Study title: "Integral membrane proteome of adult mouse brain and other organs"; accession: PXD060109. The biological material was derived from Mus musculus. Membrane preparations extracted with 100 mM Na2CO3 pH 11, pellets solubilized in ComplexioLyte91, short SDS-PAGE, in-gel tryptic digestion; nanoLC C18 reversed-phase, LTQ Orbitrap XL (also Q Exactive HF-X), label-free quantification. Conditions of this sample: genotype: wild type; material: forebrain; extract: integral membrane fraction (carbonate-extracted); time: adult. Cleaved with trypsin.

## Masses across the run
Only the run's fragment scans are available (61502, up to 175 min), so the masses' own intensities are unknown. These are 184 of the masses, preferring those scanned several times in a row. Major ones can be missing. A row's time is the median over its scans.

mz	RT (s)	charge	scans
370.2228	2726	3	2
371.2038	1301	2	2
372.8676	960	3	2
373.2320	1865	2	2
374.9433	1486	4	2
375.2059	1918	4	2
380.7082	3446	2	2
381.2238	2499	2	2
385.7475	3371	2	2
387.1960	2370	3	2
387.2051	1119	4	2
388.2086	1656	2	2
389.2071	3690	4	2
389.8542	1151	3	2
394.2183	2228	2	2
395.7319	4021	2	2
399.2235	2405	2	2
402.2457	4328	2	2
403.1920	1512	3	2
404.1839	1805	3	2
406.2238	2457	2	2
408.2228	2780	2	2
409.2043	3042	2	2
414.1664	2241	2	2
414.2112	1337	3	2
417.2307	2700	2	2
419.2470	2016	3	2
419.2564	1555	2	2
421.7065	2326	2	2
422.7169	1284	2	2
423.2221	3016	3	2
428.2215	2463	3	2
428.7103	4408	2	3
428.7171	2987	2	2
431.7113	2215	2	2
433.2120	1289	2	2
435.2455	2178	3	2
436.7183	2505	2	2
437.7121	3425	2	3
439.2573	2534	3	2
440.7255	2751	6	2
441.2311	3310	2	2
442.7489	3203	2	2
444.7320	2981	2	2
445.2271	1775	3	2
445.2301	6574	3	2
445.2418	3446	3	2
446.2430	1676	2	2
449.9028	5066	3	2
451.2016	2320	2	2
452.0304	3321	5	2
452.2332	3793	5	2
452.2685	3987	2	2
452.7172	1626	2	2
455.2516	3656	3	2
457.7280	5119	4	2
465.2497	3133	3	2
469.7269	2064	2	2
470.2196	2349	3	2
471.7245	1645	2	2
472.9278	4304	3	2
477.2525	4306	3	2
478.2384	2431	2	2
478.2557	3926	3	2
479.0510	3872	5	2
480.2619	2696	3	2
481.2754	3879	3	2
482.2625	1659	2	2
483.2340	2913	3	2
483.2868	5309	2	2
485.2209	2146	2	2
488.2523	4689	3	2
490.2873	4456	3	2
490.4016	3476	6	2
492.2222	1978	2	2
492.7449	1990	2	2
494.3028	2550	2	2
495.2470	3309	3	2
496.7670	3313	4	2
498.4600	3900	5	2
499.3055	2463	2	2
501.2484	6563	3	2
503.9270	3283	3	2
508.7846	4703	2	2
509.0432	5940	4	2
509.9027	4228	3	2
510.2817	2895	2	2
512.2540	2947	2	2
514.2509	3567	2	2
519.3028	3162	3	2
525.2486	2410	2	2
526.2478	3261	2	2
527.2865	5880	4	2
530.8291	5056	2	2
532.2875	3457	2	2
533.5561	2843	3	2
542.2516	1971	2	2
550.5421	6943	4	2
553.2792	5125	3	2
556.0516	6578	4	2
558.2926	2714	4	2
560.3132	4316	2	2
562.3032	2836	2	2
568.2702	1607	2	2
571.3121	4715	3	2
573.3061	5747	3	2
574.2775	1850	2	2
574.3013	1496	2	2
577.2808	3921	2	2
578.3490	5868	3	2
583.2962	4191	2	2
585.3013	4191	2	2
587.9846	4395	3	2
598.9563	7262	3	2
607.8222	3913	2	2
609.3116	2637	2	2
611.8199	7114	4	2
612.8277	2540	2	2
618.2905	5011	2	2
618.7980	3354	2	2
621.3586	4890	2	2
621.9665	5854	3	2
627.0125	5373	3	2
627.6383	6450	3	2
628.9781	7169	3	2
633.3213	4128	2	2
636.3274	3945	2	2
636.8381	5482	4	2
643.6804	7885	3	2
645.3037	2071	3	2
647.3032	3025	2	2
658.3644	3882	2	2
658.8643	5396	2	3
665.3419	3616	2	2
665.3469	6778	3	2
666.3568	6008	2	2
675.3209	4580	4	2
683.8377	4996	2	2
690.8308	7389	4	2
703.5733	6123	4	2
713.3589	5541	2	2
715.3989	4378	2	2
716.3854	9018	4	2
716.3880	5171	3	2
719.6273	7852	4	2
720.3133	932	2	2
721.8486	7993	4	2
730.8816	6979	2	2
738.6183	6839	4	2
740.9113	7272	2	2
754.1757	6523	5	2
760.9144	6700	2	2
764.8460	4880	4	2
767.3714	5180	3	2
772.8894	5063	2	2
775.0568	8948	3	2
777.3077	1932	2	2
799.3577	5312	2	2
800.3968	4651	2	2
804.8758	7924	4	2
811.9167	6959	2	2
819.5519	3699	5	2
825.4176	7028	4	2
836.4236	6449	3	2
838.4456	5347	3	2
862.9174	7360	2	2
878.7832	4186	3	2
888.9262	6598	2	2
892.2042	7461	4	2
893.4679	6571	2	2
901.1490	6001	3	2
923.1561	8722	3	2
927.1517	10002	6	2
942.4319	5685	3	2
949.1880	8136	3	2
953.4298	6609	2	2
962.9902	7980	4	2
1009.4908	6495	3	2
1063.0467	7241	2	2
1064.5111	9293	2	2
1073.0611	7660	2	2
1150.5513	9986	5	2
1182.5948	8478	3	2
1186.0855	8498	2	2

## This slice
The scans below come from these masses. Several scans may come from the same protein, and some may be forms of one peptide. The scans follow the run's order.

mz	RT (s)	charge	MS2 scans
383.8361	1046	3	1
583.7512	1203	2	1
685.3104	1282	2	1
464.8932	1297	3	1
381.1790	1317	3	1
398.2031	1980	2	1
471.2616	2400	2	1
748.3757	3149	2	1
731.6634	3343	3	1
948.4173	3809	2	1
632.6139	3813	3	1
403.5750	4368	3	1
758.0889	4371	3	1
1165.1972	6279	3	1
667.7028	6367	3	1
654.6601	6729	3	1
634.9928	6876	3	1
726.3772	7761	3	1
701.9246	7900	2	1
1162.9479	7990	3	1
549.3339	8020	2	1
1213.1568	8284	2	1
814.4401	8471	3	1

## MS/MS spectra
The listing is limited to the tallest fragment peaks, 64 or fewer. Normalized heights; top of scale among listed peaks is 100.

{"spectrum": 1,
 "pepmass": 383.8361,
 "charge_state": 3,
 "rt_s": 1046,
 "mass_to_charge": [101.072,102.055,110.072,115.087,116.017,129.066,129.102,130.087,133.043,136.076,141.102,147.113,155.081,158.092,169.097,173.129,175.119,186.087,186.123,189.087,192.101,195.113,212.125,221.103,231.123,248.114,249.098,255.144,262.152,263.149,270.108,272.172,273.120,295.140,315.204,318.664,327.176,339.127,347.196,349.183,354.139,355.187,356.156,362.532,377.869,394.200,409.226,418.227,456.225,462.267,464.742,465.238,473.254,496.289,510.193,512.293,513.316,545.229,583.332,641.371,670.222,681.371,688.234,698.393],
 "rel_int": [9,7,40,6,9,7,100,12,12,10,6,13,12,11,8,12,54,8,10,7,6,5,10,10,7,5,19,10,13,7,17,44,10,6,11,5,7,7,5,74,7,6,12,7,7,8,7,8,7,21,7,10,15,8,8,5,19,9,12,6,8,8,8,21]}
Peptide call: SEHSSC(+57.02)LSSR
Estimated probability: 0.99
Also possible: none
Protein: Teneurin-1 (Tenm1, Q9WTS4)
Peak annotations: 175.119: y1; 262.152: y2; 349.183: y3; 462.267: y4; 354.139: b3; 688.234: b6; 158.092: y1-17; 510.193: b5-18; 670.222: b6-18; 189.087: a2; 102.055: immonium E; 110.072: immonium H; 133.043: immonium C(cam)

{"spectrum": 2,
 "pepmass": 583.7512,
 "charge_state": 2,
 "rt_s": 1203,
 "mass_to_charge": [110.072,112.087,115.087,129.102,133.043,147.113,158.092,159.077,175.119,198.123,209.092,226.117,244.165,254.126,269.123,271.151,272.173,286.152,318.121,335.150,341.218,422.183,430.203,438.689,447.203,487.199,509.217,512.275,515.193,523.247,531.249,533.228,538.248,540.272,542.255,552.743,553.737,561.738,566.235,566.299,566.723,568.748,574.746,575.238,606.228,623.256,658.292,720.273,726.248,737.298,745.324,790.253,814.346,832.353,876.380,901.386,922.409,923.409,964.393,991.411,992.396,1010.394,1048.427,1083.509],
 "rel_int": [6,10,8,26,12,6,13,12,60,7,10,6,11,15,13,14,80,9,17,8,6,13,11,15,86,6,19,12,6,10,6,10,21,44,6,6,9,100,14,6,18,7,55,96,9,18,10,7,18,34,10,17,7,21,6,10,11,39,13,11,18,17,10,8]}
Peptide call: TGDRNNSSC(+57.02)R
Estimated probability: 0.99
Also possible: none
Protein: Gap junction alpha-1 protein (Gja1, P23242)
Peak annotations: 175.119: y1; 335.150: y2; 422.183: y3; 509.217: y4; 623.256: y5; 737.298: y6; 447.203: y7^2+; 533.228: y9^2+; 159.077: b2; 430.203: b4; 658.292: b6; 745.324: b7; 832.353: b8; 992.396: b9; 158.092: y1-17; 318.121: y2-17; 606.228: y5-17; 720.273: y6-17; 876.380: y7-17; 438.689: y7-17^2+; 991.411: y8-17; 1048.427: y9-17; 814.346: b8-18; 964.393: a9; 574.746: p-18^2+; 575.238: p-17^2+; 271.151: int RN; 112.087: immonium R-17; 133.043: immonium C(cam)

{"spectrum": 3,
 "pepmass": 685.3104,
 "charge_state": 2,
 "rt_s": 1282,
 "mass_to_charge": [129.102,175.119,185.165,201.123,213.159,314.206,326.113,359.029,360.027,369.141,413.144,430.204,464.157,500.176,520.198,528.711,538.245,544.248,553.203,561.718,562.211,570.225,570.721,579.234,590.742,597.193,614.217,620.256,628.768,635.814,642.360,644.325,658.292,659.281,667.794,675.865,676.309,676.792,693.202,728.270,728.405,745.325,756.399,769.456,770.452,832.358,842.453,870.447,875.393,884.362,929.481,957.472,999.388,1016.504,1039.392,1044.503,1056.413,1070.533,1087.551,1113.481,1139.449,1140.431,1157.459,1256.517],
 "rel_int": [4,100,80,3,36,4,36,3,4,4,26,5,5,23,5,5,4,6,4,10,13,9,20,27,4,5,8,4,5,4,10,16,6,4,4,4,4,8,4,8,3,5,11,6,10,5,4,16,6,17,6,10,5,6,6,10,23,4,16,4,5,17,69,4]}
Peptide call: LVTGDRNNSSC(+47.98)R
Estimated probability: 0.90
Also possible: none
Protein: Gap junction alpha-1 protein (Gja1, P23242)
Peak annotations: 175.119: y1; 326.113: y2; 413.144: y3; 500.176: y4; 614.217: y5; 728.270: y6; 884.362: y7; 999.388: y8; 1056.413: y9; 528.711: y9^2+; 1157.459: y10; 579.234: y10^2+; 1256.517: y11; 628.768: y11^2+; 213.159: b2; 314.206: b3; 642.360: b6; 756.399: b7; 870.447: b8; 957.472: b9; 1044.503: b10; 597.193: y5-17; 1039.392: y9-17; 520.198: y9-17^2+; 1139.449: y10-18; 1140.431: y10-17; 570.225: y10-18^2+; 570.721: y10-17^2+; 620.256: y11-17^2+; 185.165: a2; 728.405: a7; 929.481: a9; 676.309: p-18^2+; 676.792: p-17^2+; 201.123: int VT; 430.204: int TGDR

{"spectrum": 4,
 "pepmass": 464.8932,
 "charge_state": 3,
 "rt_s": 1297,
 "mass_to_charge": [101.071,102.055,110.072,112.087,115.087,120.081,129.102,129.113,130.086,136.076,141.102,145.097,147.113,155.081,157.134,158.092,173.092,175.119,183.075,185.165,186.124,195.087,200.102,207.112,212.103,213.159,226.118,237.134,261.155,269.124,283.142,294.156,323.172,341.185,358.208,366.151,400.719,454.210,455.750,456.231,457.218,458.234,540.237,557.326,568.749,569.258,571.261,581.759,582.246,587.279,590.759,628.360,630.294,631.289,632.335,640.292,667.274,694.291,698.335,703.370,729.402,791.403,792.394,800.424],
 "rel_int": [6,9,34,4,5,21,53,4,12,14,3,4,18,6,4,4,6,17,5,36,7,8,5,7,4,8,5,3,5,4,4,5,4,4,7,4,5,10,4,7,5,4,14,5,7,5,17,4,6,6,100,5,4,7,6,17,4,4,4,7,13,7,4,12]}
Peptide call: LVTGDRNNSSC(+71.04)R
Estimated probability: 0.35
Also possible: none
Protein: Gap junction alpha-1 protein (Gja1, P23242), if the peptide is right
Peak annotations: 175.119: y1; 454.210: y7^2+; 540.237: y9^2+; 590.759: y10^2+; 640.292: y11^2+; 213.159: b2; 158.092: y1-17; 581.759: y10-18^2+; 582.246: y10-17^2+; 631.289: y11-18^2+; 185.165: a2; 112.087: immonium R-17; 129.113: immonium R

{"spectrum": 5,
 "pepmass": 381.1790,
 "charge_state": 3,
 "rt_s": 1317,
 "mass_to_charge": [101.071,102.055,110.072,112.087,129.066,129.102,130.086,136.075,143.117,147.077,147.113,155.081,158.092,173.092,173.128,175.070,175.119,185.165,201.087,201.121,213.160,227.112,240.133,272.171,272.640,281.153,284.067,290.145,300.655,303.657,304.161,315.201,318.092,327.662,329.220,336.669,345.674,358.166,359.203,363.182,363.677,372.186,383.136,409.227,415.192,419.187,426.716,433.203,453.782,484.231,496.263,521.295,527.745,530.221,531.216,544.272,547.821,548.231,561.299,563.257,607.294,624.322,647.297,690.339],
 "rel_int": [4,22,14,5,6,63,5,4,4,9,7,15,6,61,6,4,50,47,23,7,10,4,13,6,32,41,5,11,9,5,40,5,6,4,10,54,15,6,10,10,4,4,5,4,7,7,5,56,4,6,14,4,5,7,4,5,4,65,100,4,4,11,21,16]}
Peptide call: SSDDIQHSPR
Estimated probability: 0.90
Also possible: none
Protein: Teneurin-1 (Tenm1, Q9WTS4)
Peak annotations: 175.119: y1; 272.171: y2; 359.203: y3; 496.263: y4; 624.322: y5; 426.716: y7^2+; 484.231: y8^2+; 527.745: y9^2+; 175.070: b2; 158.092: y1-17; 607.294: y5-17; 303.657: y5-18^2+; 147.077: a2; 101.071: immonium Q; 110.072: immonium H; 112.087: immonium R-17

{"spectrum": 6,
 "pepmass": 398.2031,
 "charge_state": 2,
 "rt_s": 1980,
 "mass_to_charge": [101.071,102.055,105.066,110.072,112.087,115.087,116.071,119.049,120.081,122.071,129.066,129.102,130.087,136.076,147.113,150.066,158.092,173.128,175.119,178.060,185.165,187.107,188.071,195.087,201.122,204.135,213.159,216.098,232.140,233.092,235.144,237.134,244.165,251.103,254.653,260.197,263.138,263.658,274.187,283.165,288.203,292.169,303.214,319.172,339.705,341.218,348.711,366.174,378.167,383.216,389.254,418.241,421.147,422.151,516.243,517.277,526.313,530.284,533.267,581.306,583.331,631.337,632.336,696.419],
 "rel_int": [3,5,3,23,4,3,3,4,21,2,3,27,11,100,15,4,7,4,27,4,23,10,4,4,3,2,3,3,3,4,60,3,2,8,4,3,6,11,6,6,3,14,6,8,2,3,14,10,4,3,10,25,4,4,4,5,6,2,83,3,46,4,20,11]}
Peptide call: YVDVSGR
Estimated probability: 0.99
Also possible: none
Protein: Teneurin-1 (Tenm1, Q9WTS4)
Peak annotations: 175.119: y1; 232.140: y2; 319.172: y3; 418.241: y4; 533.267: y5; 632.336: y6; 263.138: b2; 378.167: b3; 158.092: y1-17; 516.243: y5-17; 235.144: a2; 187.107: int VS; 112.087: immonium R-17; 136.076: immonium Y

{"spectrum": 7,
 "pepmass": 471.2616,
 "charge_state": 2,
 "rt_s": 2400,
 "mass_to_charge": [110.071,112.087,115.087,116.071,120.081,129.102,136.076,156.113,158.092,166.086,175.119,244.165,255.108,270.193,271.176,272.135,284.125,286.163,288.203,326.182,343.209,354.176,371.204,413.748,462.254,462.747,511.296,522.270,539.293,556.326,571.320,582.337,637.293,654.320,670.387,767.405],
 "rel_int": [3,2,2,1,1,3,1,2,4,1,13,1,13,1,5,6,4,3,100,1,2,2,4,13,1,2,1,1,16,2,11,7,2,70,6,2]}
Peptide call: RDVPADLR
Estimated probability: 0.60
Also possible: none
Peak annotations: 175.119: y1; 288.203: y2; 571.320: y5; 286.163: y5^2+; 670.387: y6; 272.135: b2; 371.204: b3; 539.293: b5; 654.320: b6; 767.405: b7; 158.092: y1-17; 270.193: y2-18; 271.176: y2-17; 255.108: b2-17; 354.176: b3-17; 522.270: b5-17; 637.293: b6-17; 343.209: a3; 511.296: a5; 462.254: p-18^2+; 462.747: p-17^2+; 284.125: int PAD; 112.087: immonium R-17

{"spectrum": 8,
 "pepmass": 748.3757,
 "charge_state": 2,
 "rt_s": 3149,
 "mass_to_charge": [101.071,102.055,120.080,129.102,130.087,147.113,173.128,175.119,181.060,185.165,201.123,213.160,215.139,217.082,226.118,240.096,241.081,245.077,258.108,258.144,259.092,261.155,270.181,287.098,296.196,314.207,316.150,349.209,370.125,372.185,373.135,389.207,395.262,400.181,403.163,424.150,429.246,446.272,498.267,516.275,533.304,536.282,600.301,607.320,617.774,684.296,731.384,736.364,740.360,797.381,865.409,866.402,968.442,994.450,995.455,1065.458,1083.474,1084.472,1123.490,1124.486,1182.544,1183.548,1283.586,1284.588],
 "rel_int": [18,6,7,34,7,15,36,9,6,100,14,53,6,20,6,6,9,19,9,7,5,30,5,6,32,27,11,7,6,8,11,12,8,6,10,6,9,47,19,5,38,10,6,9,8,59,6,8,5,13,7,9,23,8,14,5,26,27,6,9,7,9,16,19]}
Peptide call: VITVDGNIC(+47.98)SGKNK
Estimated probability: 0.90
Also possible: none
Protein: NADH dehydrogenase [ubiquinone] 1 alpha subcomplex subunit 10, mitochondrial (Ndufa10, Q99LC3)
Peak annotations: 147.113: y1; 261.155: y2; 446.272: y4; 533.304: y5; 684.296: y6; 797.381: y7; 968.442: y9; 1083.474: y10; 1182.544: y11; 1283.586: y12; 213.160: b2; 314.207: b3; 129.102: y1-18; 130.087: y1-17; 429.246: y4-17; 516.275: y5-17; 1065.458: y10-18; 296.196: b3-18; 395.262: b4-18; 185.165: a2; 173.128: int TV-28; 201.123: int TV; 215.139: int IT; 287.098: int DGN; 316.150: int TVD; 400.181: int DGNI; 424.150: int C(+47.98)SGK; 1084.472: y10 13C; 1183.548: y11 13C; 1284.588: y12 13C

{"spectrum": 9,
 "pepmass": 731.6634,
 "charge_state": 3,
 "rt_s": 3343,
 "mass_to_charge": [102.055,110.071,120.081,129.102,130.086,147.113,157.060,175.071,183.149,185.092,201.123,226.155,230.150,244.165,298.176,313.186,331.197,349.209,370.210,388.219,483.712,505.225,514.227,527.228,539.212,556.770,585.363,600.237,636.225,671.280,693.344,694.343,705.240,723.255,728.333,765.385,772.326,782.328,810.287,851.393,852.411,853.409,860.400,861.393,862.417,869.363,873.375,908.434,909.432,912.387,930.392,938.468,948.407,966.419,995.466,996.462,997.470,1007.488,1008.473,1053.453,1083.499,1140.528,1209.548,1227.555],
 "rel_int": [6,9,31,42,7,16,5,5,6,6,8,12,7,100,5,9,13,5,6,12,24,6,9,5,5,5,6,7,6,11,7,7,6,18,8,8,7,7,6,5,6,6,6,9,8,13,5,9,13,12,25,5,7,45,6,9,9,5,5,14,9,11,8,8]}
Peptide call: SDPYHATTGPLSPSKDC(+47.98)GSPK
Estimated probability: 0.90
Also possible: none
Protein: Gap junction alpha-1 protein (Gja1, P23242)
Peak annotations: 147.113: y1; 244.165: y2; 331.197: y3; 388.219: y4; 539.212: y5; 782.328: y7; 869.363: y8; 966.419: y9; 483.712: y9^2+; 1053.453: y10; 527.228: y10^2+; 600.237: b5; 671.280: b6; 772.326: b7; 873.375: b8; 930.392: b9; 514.227: b10^2+; 1140.528: b11; 1227.555: b12; 129.102: y1-18; 130.086: y1-17; 226.155: y2-18; 313.186: y3-18; 370.210: y4-18; 636.225: y6-18; 948.407: y9-18; 912.387: b9-18; 505.225: b10-18^2+; 1209.548: b12-18; 175.071: a2; 185.092: int SP; 201.123: int LS; 298.176: int PLS; 110.071: immonium H

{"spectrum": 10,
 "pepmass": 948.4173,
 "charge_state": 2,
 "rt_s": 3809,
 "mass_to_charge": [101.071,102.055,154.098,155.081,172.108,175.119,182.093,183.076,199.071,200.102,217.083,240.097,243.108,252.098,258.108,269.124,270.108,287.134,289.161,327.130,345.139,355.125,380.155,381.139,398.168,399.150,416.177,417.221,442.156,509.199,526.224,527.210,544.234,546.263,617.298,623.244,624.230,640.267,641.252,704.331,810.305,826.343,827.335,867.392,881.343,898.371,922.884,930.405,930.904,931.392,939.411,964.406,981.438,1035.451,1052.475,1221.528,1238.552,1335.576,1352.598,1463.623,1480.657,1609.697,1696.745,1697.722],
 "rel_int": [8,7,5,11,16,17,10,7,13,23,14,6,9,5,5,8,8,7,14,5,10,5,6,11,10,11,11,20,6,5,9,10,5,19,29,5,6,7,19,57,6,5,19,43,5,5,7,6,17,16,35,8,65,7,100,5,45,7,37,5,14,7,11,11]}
Peptide call: QASEQNWANYSAEQNR
Estimated probability: 0.99
Also possible: none
Protein: Gap junction alpha-1 protein (Gja1, P23242)
Peak annotations: 175.119: y1; 289.161: y2; 417.221: y3; 546.263: y4; 617.298: y5; 704.331: y6; 867.392: y7; 981.438: y8; 1052.475: y9; 1238.552: y10; 1352.598: y11; 1480.657: y12; 1609.697: y13; 200.102: b2; 287.134: b3; 416.177: b4; 544.234: b5; 964.406: y8-17; 1035.451: y9-17; 1221.528: y10-17; 1335.576: y11-17; 1463.623: y12-17; 182.093: b2-18; 183.076: b2-17; 269.124: b3-18; 270.108: b3-17; 398.168: b4-18; 399.150: b4-17; 526.224: b5-18; 527.210: b5-17; 640.267: b6-18; 641.252: b6-17; 826.343: b7-18; 827.335: b7-17; 898.371: b8-17; 101.071: a1; 172.108: a2; 939.411: p-18^2+; 199.071: int SE-18; 217.083: int SE; 240.097: int EQ-18; 243.108: int QN; 258.108: int EQ; 327.130: int SEQ-18; 345.139: int SEQ; 102.055: immonium E

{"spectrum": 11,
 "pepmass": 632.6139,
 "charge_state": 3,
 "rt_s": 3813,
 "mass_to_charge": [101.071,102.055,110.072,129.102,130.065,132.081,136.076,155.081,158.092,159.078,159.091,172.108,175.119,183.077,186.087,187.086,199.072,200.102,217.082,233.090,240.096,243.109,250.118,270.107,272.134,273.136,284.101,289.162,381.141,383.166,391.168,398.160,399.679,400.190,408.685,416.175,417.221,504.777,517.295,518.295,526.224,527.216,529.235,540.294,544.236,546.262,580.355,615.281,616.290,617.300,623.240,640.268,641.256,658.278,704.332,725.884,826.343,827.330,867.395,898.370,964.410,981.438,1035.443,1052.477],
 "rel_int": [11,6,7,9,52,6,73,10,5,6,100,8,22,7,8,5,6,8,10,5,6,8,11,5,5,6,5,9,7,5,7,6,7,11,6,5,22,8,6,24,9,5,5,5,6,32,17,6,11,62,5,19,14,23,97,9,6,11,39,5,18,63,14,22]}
Same neutral mass as scan 10, in a different charge state and at about the same time. Shared peaks include scan 10's y2, y3, y4, y5, y6, y7, y8 and y9.
Peptide call: QASEQNWANYSAEQNR
Estimated probability: 0.99
Also possible: none
Protein: Gap junction alpha-1 protein (Gja1, P23242)
Peak annotations: 175.119: y1; 289.162: y2; 417.221: y3; 546.262: y4; 617.300: y5; 704.332: y6; 867.395: y7; 981.438: y8; 1052.477: y9; 200.102: b2; 416.175: b4; 544.236: b5; 658.278: b6; 158.092: y1-17; 272.134: y2-17; 400.190: y3-17; 529.235: y4-17; 964.410: y8-17; 1035.443: y9-17; 183.077: b2-17; 270.107: b3-17; 526.224: b5-18; 640.268: b6-18; 641.256: b6-17; 826.343: b7-18; 827.330: b7-17; 898.370: b8-17; 101.071: a1; 172.108: a2; 159.078: int AS; 186.087: int AN; 199.072: int SE-18; 217.082: int SE; 243.109: int QN; 102.055: immonium E; 136.076: immonium Y; 159.091: immonium W

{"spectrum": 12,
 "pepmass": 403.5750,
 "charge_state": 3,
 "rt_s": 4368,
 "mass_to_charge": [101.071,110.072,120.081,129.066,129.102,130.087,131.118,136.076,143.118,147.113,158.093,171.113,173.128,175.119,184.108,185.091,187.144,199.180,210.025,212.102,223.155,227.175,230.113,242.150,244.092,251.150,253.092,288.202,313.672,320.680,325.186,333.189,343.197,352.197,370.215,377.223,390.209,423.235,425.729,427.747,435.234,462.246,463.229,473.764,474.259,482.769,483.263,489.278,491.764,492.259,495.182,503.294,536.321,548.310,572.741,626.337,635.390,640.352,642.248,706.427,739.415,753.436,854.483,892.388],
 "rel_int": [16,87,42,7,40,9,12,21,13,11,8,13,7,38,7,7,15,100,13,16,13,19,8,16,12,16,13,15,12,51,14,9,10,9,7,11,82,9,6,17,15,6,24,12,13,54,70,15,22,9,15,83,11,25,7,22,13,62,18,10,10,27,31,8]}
Peptide call: LLQTLHLGTGR
Estimated probability: 0.99
Also possible: none
Protein: Teneurin-1 (Tenm1, Q9WTS4)
Peak annotations: 175.119: y1; 333.189: y3; 390.209: y4; 503.294: y5; 640.352: y6; 320.680: y6^2+; 753.436: y7; 377.223: y7^2+; 854.483: y8; 427.747: y8^2+; 227.175: b2; 706.427: b6; 158.093: y1-17; 482.769: y9-18^2+; 483.263: y9-17^2+; 199.180: a2; 143.118: int LG-28; 171.113: int LG; 212.102: int QT-18; 223.155: int LH-28; 230.113: int QT; 242.150: int LQ; 251.150: int LH; 325.186: int LQT-18; 343.197: int LQT; 352.197: int TLH; 101.071: immonium Q; 110.072: immonium H

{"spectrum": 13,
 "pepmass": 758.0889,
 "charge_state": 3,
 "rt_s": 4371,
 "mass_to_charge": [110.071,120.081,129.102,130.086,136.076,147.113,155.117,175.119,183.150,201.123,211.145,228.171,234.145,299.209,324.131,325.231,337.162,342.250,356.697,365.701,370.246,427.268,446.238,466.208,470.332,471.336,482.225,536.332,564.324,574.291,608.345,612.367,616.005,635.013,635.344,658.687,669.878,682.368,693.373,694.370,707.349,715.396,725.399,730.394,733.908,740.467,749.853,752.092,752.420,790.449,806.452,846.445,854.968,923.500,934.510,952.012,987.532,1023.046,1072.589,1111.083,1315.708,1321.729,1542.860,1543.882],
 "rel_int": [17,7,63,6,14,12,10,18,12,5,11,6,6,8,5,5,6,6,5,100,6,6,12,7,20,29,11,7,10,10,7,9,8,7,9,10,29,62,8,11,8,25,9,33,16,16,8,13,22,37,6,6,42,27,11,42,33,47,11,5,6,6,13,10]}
Peptide call: KVAAGHELQPLAIVDQRPSSR
Estimated probability: 0.99
Also possible: none
Protein: Gap junction alpha-1 protein (Gja1, P23242)
Peak annotations: 175.119: y1; 446.238: y4; 730.394: y6; 365.701: y6^2+; 669.878: y12^2+; 733.908: y13^2+; 790.449: y14^2+; 854.968: y15^2+; 923.500: y16^2+; 952.012: y17^2+; 987.532: y18^2+; 658.687: y18^3+; 1023.046: y19^2+; 682.368: y19^3+; 1072.589: y20^2+; 715.396: y20^3+; 228.171: b2; 299.209: b3; 370.246: b4; 427.268: b5; 564.324: b6; 693.373: b7; 806.452: b8; 934.510: b9; 608.345: b12^2+; 1542.860: b15; 356.697: y6-18^2+; 1321.729: y12-17; 725.399: y13-17^2+; 846.445: y15-17^2+; 211.145: b2-17; 342.250: a4; 536.332: a6; 752.092: p-18^3+; 752.420: p-17^3+; 324.131: int GHE; 337.162: int AAGH; 110.071: immonium H

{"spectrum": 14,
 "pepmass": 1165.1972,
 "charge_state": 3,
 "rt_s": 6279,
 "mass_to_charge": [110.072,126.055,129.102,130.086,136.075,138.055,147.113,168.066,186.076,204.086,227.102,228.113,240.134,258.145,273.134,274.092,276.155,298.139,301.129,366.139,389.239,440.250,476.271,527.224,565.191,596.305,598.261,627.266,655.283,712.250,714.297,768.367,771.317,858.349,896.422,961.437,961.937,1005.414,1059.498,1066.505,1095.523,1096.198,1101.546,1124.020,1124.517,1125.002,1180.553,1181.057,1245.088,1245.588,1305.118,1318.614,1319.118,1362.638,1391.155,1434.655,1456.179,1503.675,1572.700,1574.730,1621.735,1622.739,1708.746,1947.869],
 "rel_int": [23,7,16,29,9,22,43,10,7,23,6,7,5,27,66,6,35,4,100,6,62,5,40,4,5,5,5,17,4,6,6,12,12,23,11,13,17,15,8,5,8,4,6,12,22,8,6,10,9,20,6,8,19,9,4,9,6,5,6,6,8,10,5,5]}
Peptide call: HYPEAGIQYSSTTTGDGRPLDIEFSGSC(+47.98)SLEK
Estimated probability: 0.90
Also possible: none
Protein: NADH dehydrogenase [ubiquinone] 1 alpha subcomplex subunit 10, mitochondrial (Ndufa10, Q99LC3)
Peak annotations: 147.113: y1; 276.155: y2; 389.239: y3; 476.271: y4; 627.266: y5; 714.297: y6; 771.317: y7; 858.349: y8; 1005.414: y9; 1572.700: y14; 301.129: b2; 527.224: b4; 598.261: b5; 655.283: b6; 768.367: b7; 896.422: b8; 1059.498: b9; 1708.746: b16; 961.437: b18^2+; 1066.505: b20^2+; 1124.020: b21^2+; 1180.553: b22^2+; 1245.088: b23^2+; 1318.614: b24^2+; 129.102: y1-18; 130.086: y1-17; 258.145: y2-18; 273.134: a2; 227.102: int PE; 298.139: int PEA; 596.305: int PEAGIQ; 110.072: immonium H; 136.075: immonium Y; 961.937: b18^2+ 13C; 1124.517: b21^2+ 13C; 1181.057: b22^2+ 13C; 1245.588: b23^2+ 13C; 1319.118: b24^2+ 13C

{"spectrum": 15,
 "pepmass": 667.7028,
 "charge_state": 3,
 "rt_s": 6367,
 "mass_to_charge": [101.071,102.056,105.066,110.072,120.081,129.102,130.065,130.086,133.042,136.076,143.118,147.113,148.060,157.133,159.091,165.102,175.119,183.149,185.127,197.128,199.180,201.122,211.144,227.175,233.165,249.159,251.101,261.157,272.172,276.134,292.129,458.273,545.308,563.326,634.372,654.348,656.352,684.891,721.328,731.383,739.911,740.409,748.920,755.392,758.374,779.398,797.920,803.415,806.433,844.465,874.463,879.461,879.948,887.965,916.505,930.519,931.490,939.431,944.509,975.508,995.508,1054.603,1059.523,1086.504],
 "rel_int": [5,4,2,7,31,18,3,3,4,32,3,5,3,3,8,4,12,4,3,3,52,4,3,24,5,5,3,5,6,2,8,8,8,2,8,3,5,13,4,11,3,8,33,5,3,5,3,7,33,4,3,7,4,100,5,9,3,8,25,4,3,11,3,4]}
Peptide call: ILYDQTGRPILWSPVSR
Estimated probability: 0.99
Also possible: none
Protein: Teneurin-1 (Tenm1, Q9WTS4)
Peak annotations: 175.119: y1; 458.273: y4; 545.308: y5; 731.383: y6; 844.465: y7; 1054.603: y9; 634.372: y11^2+; 684.891: y12^2+; 748.920: y13^2+; 806.433: y14^2+; 887.965: y15^2+; 944.509: y16^2+; 227.175: b2; 739.911: y13-18^2+; 740.409: y13-17^2+; 797.920: y14-17^2+; 199.180: a2; 183.149: int PI-28; 197.128: int PV; 211.144: int PI; 101.071: immonium Q; 136.076: immonium Y; 159.091: immonium W

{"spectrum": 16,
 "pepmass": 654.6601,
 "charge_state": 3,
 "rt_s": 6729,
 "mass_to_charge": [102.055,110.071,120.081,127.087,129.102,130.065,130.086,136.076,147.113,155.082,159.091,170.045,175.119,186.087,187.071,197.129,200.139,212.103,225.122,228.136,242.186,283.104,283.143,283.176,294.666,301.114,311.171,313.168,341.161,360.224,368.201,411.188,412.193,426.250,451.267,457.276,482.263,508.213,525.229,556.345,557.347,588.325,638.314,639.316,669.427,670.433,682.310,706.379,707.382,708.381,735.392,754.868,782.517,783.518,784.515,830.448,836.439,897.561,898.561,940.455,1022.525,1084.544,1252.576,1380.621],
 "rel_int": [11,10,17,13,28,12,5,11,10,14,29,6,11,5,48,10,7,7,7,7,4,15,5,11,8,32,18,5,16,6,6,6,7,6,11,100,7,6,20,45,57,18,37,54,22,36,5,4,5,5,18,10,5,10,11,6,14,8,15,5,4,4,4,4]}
Peptide call: GPWLKQDDWTFHYLR
Estimated probability: 0.99
Also possible: none
Protein: NADH dehydrogenase [ubiquinone] 1 alpha subcomplex subunit 10, mitochondrial (Ndufa10, Q99LC3)
Peak annotations: 175.119: y1; 451.267: y3; 588.325: y4; 294.666: y4^2+; 735.392: y5; 368.201: y5^2+; 836.439: y6; 1022.525: y7; 1252.576: y9; 1380.621: y10; 754.868: y11^2+; 155.082: b2; 341.161: b3; 940.455: b8; 682.310: y10-17^2+; 127.087: a2; 313.168: a3; 110.071: immonium H; 120.081: immonium F; 136.076: immonium Y; 159.091: immonium W

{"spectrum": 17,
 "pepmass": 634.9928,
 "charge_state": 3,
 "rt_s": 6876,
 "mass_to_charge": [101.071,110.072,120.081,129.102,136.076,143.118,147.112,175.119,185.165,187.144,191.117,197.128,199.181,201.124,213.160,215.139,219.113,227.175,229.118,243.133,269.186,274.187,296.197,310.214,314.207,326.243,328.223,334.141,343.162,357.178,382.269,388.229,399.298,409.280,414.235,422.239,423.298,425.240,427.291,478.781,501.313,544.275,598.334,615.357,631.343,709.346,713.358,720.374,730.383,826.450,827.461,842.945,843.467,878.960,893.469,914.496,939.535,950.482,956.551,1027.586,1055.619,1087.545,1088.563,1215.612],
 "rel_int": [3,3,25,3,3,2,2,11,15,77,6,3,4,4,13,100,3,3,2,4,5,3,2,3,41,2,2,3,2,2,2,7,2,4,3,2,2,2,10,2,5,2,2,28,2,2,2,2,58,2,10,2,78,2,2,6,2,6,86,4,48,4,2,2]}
Peptide call: FADIQLQHGALC(+57.02)FNIR
Estimated probability: 0.90
Also possible: none
Protein: Teneurin-1 (Tenm1, Q9WTS4)
Peak annotations: 175.119: y1; 709.346: y5; 893.469: y7; 950.482: y8; 1087.545: y9; 544.275: y9^2+; 1215.612: y10; 842.945: y14^2+; 219.113: b2; 334.141: b3; 720.374: y12-17^2+; 191.117: a2; 101.071: immonium Q; 110.072: immonium H; 120.081: immonium F
Probably co-isolated: EILSPVDIIDR (2+), giving 243.133: b2; 631.343: y5; 827.461: y7; 914.496: y8; 1027.586: y9

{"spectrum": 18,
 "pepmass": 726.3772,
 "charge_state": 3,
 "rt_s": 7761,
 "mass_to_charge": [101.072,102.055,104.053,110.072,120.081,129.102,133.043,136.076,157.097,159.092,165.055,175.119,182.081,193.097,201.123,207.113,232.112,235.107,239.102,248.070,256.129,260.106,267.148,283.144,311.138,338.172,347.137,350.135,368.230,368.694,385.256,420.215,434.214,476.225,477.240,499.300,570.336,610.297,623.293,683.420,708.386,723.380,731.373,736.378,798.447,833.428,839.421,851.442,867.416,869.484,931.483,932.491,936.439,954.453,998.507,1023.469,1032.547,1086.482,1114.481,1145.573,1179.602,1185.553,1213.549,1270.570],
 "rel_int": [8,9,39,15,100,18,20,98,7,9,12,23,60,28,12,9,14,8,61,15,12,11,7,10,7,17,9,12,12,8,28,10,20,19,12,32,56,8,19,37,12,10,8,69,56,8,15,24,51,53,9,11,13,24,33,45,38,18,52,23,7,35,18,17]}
Peptide call: SSLGQHLQFFYADLANPIR
Estimated probability: 0.98
Also possible: none
Protein: Teneurin-1 (Tenm1, Q9WTS4)
Peak annotations: 175.119: y1; 385.256: y3; 499.300: y4; 570.336: y5; 683.420: y6; 798.447: y7; 869.484: y8; 1032.547: y9; 610.297: b6; 723.380: b7; 851.442: b8; 998.507: b9; 1145.573: b10; 368.230: y3-17; 833.428: b8-18; 201.123: int SL; 207.113: int YA-28; 235.107: int YA; 283.144: int FY-28; 311.138: int FY; 350.135: int YAD; 101.072: immonium Q; 110.072: immonium H; 120.081: immonium F; 136.076: immonium Y

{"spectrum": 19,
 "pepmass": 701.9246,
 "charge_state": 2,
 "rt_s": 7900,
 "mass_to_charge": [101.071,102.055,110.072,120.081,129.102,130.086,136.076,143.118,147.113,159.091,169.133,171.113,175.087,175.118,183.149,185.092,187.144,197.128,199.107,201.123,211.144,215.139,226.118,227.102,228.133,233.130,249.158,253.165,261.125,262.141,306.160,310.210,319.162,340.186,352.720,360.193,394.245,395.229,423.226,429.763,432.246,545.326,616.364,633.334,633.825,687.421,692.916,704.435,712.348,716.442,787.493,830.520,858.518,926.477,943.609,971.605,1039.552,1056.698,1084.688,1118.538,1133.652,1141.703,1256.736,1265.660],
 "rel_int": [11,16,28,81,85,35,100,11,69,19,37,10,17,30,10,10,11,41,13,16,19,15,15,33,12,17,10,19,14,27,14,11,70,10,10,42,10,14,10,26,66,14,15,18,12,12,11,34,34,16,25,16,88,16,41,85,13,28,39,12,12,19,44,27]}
Peptide call: LRYGLLAAILGDK
Estimated probability: 0.99
Also possible: none
Protein: NADH dehydrogenase [ubiquinone] 1 alpha subcomplex subunit 10, mitochondrial (Ndufa10, Q99LC3)
Peak annotations: 147.113: y1; 262.141: y2; 319.162: y3; 432.246: y4; 545.326: y5; 616.364: y6; 1133.652: y11; 716.442: b6; 394.245: b7^2+; 858.518: b8; 429.763: b8^2+; 971.605: b9; 1084.688: b10; 1141.703: b11; 1256.736: b12; 129.102: y1-18; 130.086: y1-17; 253.165: b2-17; 830.520: a8; 943.609: a9; 1056.698: a10; 692.916: p-18^2+; 143.118: int GL-28; 171.113: int GL; 136.076: immonium Y

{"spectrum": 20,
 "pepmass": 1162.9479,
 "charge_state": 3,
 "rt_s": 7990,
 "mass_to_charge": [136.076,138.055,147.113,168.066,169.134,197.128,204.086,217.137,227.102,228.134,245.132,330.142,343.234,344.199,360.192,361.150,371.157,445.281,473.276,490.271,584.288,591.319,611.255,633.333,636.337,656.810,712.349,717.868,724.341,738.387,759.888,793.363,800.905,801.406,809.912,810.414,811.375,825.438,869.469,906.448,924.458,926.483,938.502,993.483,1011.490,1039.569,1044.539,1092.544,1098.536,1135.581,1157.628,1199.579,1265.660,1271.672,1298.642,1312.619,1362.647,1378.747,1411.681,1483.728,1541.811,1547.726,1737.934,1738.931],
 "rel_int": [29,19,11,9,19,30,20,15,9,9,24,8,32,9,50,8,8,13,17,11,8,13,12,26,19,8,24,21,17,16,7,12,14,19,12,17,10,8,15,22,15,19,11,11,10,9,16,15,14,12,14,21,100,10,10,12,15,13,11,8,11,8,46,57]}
Peptide call: MLVQDKTEVLNYTTIPVYLPEITIGAHQGSR
Estimated probability: 0.99
Also possible: none
Protein: NADH dehydrogenase [ubiquinone] 1 alpha subcomplex subunit 10, mitochondrial (Ndufa10, Q99LC3)
Peak annotations: 584.288: y5; 712.349: y7; 825.438: y8; 926.483: y9; 1039.569: y10; 1265.660: y12; 633.333: y12^2+; 1378.747: y13; 1541.811: y14; 1737.934: y16; 869.469: y16^2+; 245.132: b2; 344.199: b3; 1044.539: b9; 1157.628: b10; 1271.672: b11; 636.337: b11^2+; 717.868: b12^2+; 759.888: b13-17^2+; 809.912: b14-18^2+; 810.414: b14-17^2+; 217.137: a2; 169.134: int PV-28; 197.128: int PV; 227.102: int PE; 228.134: int VQ; 360.192: int PVY; 473.276: int IPVY; 136.076: immonium Y; 1738.931: y16 13C
Probably co-isolated: ASWHELSISVSDVSLSDEGQYTC(+57.02)SLFTM(+15.99)PVK (3+), giving 147.113: y1; 343.234: y3; 490.271: y4; 591.319: y5; 611.255: b5; 724.341: b6; 738.387: y6; 811.375: b7; 924.458: b8; 938.502: y8; 1011.490: b9; 1098.536: y9; 1199.579: y10; 1312.619: b12; 1362.647: y11; 1411.681: b13; 1547.726: y13

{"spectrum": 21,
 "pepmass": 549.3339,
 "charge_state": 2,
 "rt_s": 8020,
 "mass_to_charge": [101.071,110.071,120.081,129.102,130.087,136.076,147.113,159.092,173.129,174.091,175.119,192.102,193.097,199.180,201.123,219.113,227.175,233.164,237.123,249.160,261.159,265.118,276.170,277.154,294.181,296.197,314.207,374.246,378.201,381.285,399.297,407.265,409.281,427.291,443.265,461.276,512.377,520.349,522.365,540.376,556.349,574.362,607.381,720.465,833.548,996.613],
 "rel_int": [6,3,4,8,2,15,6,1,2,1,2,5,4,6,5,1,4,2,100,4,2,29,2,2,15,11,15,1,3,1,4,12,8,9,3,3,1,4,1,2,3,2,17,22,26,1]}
Peptide call: TYIISILFK
Estimated probability: 0.98
Also possible: none
Protein: Gap junction alpha-1 protein (Gja1, P23242) (or a close relative)
Peak annotations: 147.113: y1; 294.181: y2; 407.265: y3; 520.349: y4; 607.381: y5; 720.465: y6; 833.548: y7; 996.613: y8; 265.118: b2; 378.201: b3; 129.102: y1-18; 130.087: y1-17; 276.170: y2-18; 277.154: y2-17; 237.123: a2; 173.129: int IS-28; 199.180: int II-28; 201.123: int IS; 227.175: int II; 233.164: int LF-28; 261.159: int LF; 296.197: int IIS-18; 314.207: int IIS; 374.246: int ILF; 427.291: int IISI; 461.276: int SILF; 120.081: immonium F; 136.076: immonium Y

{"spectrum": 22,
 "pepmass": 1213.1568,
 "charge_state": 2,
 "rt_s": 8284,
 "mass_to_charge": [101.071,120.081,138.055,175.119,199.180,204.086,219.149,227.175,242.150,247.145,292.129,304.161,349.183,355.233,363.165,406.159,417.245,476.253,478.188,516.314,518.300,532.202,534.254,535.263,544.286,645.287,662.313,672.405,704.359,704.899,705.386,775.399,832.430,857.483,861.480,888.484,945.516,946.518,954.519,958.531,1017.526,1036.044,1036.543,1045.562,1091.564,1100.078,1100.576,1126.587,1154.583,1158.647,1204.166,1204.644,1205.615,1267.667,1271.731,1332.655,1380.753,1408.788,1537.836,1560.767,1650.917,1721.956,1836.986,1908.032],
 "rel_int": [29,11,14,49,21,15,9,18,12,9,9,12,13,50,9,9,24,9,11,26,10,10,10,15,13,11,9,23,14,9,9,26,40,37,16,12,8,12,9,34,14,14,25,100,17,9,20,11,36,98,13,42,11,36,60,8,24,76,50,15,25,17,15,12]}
Peptide call: LLQYADALEHLLSTGQGVVLER
Estimated probability: 0.99
Also possible: none
Protein: NADH dehydrogenase [ubiquinone] 1 alpha subcomplex subunit 10, mitochondrial (Ndufa10, Q99LC3)
Peak annotations: 175.119: y1; 304.161: y2; 417.245: y3; 516.314: y4; 672.405: y6; 857.483: y8; 958.531: y9; 1045.562: y10; 1158.647: y11; 1271.731: y12; 1408.788: y13; 704.899: y13^2+; 1537.836: y14; 1650.917: y15; 1721.956: y16; 861.480: y16^2+; 1836.986: y17; 1908.032: y18; 954.519: y18^2+; 1036.044: y19^2+; 1100.078: y20^2+; 227.175: b2; 355.233: b3; 518.300: b4; 704.359: b6; 775.399: b7; 888.484: b8; 1017.526: b9; 1154.583: b10; 1267.667: b11; 1380.753: b12; 945.516: y18-18^2+; 1091.564: y20-17^2+; 199.180: a2; 1126.587: a10; 1204.644: p-17^2+; 242.150: int LQ; 292.129: int QY; 363.165: int QYA; 476.253: int LQYA; 101.071: immonium Q; 1036.543: y19^2+ 13C; 1100.576: y20^2+ 13C

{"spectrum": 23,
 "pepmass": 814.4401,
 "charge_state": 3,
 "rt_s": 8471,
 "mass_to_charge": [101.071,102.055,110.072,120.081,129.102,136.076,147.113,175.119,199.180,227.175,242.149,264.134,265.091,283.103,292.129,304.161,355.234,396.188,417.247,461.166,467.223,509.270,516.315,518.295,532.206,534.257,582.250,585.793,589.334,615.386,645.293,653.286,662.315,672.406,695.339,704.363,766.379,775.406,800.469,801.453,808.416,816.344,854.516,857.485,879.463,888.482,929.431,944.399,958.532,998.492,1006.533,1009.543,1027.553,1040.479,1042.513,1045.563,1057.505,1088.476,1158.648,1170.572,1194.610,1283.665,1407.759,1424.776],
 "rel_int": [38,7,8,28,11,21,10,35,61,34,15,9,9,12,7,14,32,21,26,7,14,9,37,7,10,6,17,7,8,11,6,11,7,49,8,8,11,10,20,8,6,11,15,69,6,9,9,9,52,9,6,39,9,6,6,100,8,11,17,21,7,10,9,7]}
Against scan 22, the neutral mass is about 16.00 Da heavier. Recurring here: that scan's y2, y3, y4, y6, y8, y9, y10 and y11. Moved by the same mass: scan 22's b10 to 1170.572, b11 to 1283.665, y13 to 1424.776.
Peptide call: LLQYADALEH(+15.99)LLSTGQGVVLER
Estimated probability: 0.90
Also possible: none
Protein: NADH dehydrogenase [ubiquinone] 1 alpha subcomplex subunit 10, mitochondrial (Ndufa10, Q99LC3)
Peak annotations: 175.119: y1; 304.161: y2; 417.247: y3; 516.315: y4; 615.386: y5; 672.406: y6; 800.469: y7; 857.485: y8; 958.532: y9; 1045.563: y10; 1158.648: y11; 1424.776: y13; 227.175: b2; 355.234: b3; 518.295: b4; 589.334: b5; 704.363: b6; 775.406: b7; 888.482: b8; 1170.572: b10; 585.793: b10^2+; 1283.665: b11; 1027.553: y10-18; 1407.759: y13-17; 199.180: a2; 242.149: int LQ; 264.134: int QY-28; 265.091: int EH(+15.99)-18; 283.103: int EH(+15.99); 292.129: int QY; 396.188: int LEH(+15.99); 467.223: int ALEH(+15.99); 509.270: int LEH(+15.99)L; 101.071: immonium Q; 102.055: immonium E; 110.072: immonium H; 136.076: immonium Y

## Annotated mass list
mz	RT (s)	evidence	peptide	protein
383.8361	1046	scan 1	SEHSSC(+57.02)LSSR	Tenm1
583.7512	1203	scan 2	TGDRNNSSC(+57.02)R	Gja1
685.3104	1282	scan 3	LVTGDRNNSSC(+47.98)R	Gja1
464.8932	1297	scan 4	LVTGDRNNSSC(+71.04)R (only a guess)	Gja1, if the peptide is right
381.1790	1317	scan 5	SSDDIQHSPR	Tenm1
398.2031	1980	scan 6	YVDVSGR	Tenm1
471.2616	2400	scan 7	RDVPADLR (uncertain)	-
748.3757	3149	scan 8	VITVDGNIC(+47.98)SGKNK	Ndufa10
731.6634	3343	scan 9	SDPYHATTGPLSPSKDC(+47.98)GSPK	Gja1
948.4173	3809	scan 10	QASEQNWANYSAEQNR	Gja1
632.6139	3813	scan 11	QASEQNWANYSAEQNR	Gja1
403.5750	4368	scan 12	LLQTLHLGTGR	Tenm1
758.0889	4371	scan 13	KVAAGHELQPLAIVDQRPSSR	Gja1
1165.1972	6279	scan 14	HYPEAGIQYSSTTTGDGRPLDIEFSGSC(+47.98)SLEK	Ndufa10
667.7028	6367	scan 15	ILYDQTGRPILWSPVSR	Tenm1
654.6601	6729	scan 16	GPWLKQDDWTFHYLR	Ndufa10
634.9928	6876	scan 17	FADIQLQHGALC(+57.02)FNIR	Tenm1
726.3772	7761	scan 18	SSLGQHLQFFYADLANPIR	Tenm1
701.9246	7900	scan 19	LRYGLLAAILGDK	Ndufa10
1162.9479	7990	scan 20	MLVQDKTEVLNYTTIPVYLPEITIGAHQGSR	Ndufa10
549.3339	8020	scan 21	TYIISILFK	Gja1 (or a close relative)
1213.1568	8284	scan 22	LLQYADALEHLLSTGQGVVLER	Ndufa10
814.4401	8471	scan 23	LLQYADALEH(+15.99)LLSTGQGVVLER	Ndufa10

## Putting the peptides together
- Scans 1, 5, 6, 12, 15, 17 and 18: 7 peptides of Teneurin-1 (Tenm1, Q9WTS4). These scans cover residues 130-139, 474-483, 1827-1843, 1962-1972, 2073-2079, 2267-2285 and 2625-2640 of its 2731 residues.
- Scans 2, 3, 9, 10, 11, 13 and 21: 6 peptides of Gap junction alpha-1 protein (Gja1, P23242). These scans cover residues 154-162, 244-264, 288-299, 304-319 and 346-366 of its 382 residues. 1 of the peptides could also come from a close relative. Scan 4 may belong here too.
- Scans 8, 14, 16, 19, 20, 22 and 23: 6 peptides of NADH dehydrogenase [ubiquinone] 1 alpha subcomplex subunit 10, mitochondrial (Ndufa10, Q99LC3). These scans cover residues 36-48, 59-72, 85-116, 140-161 and 281-326 of its 355 residues.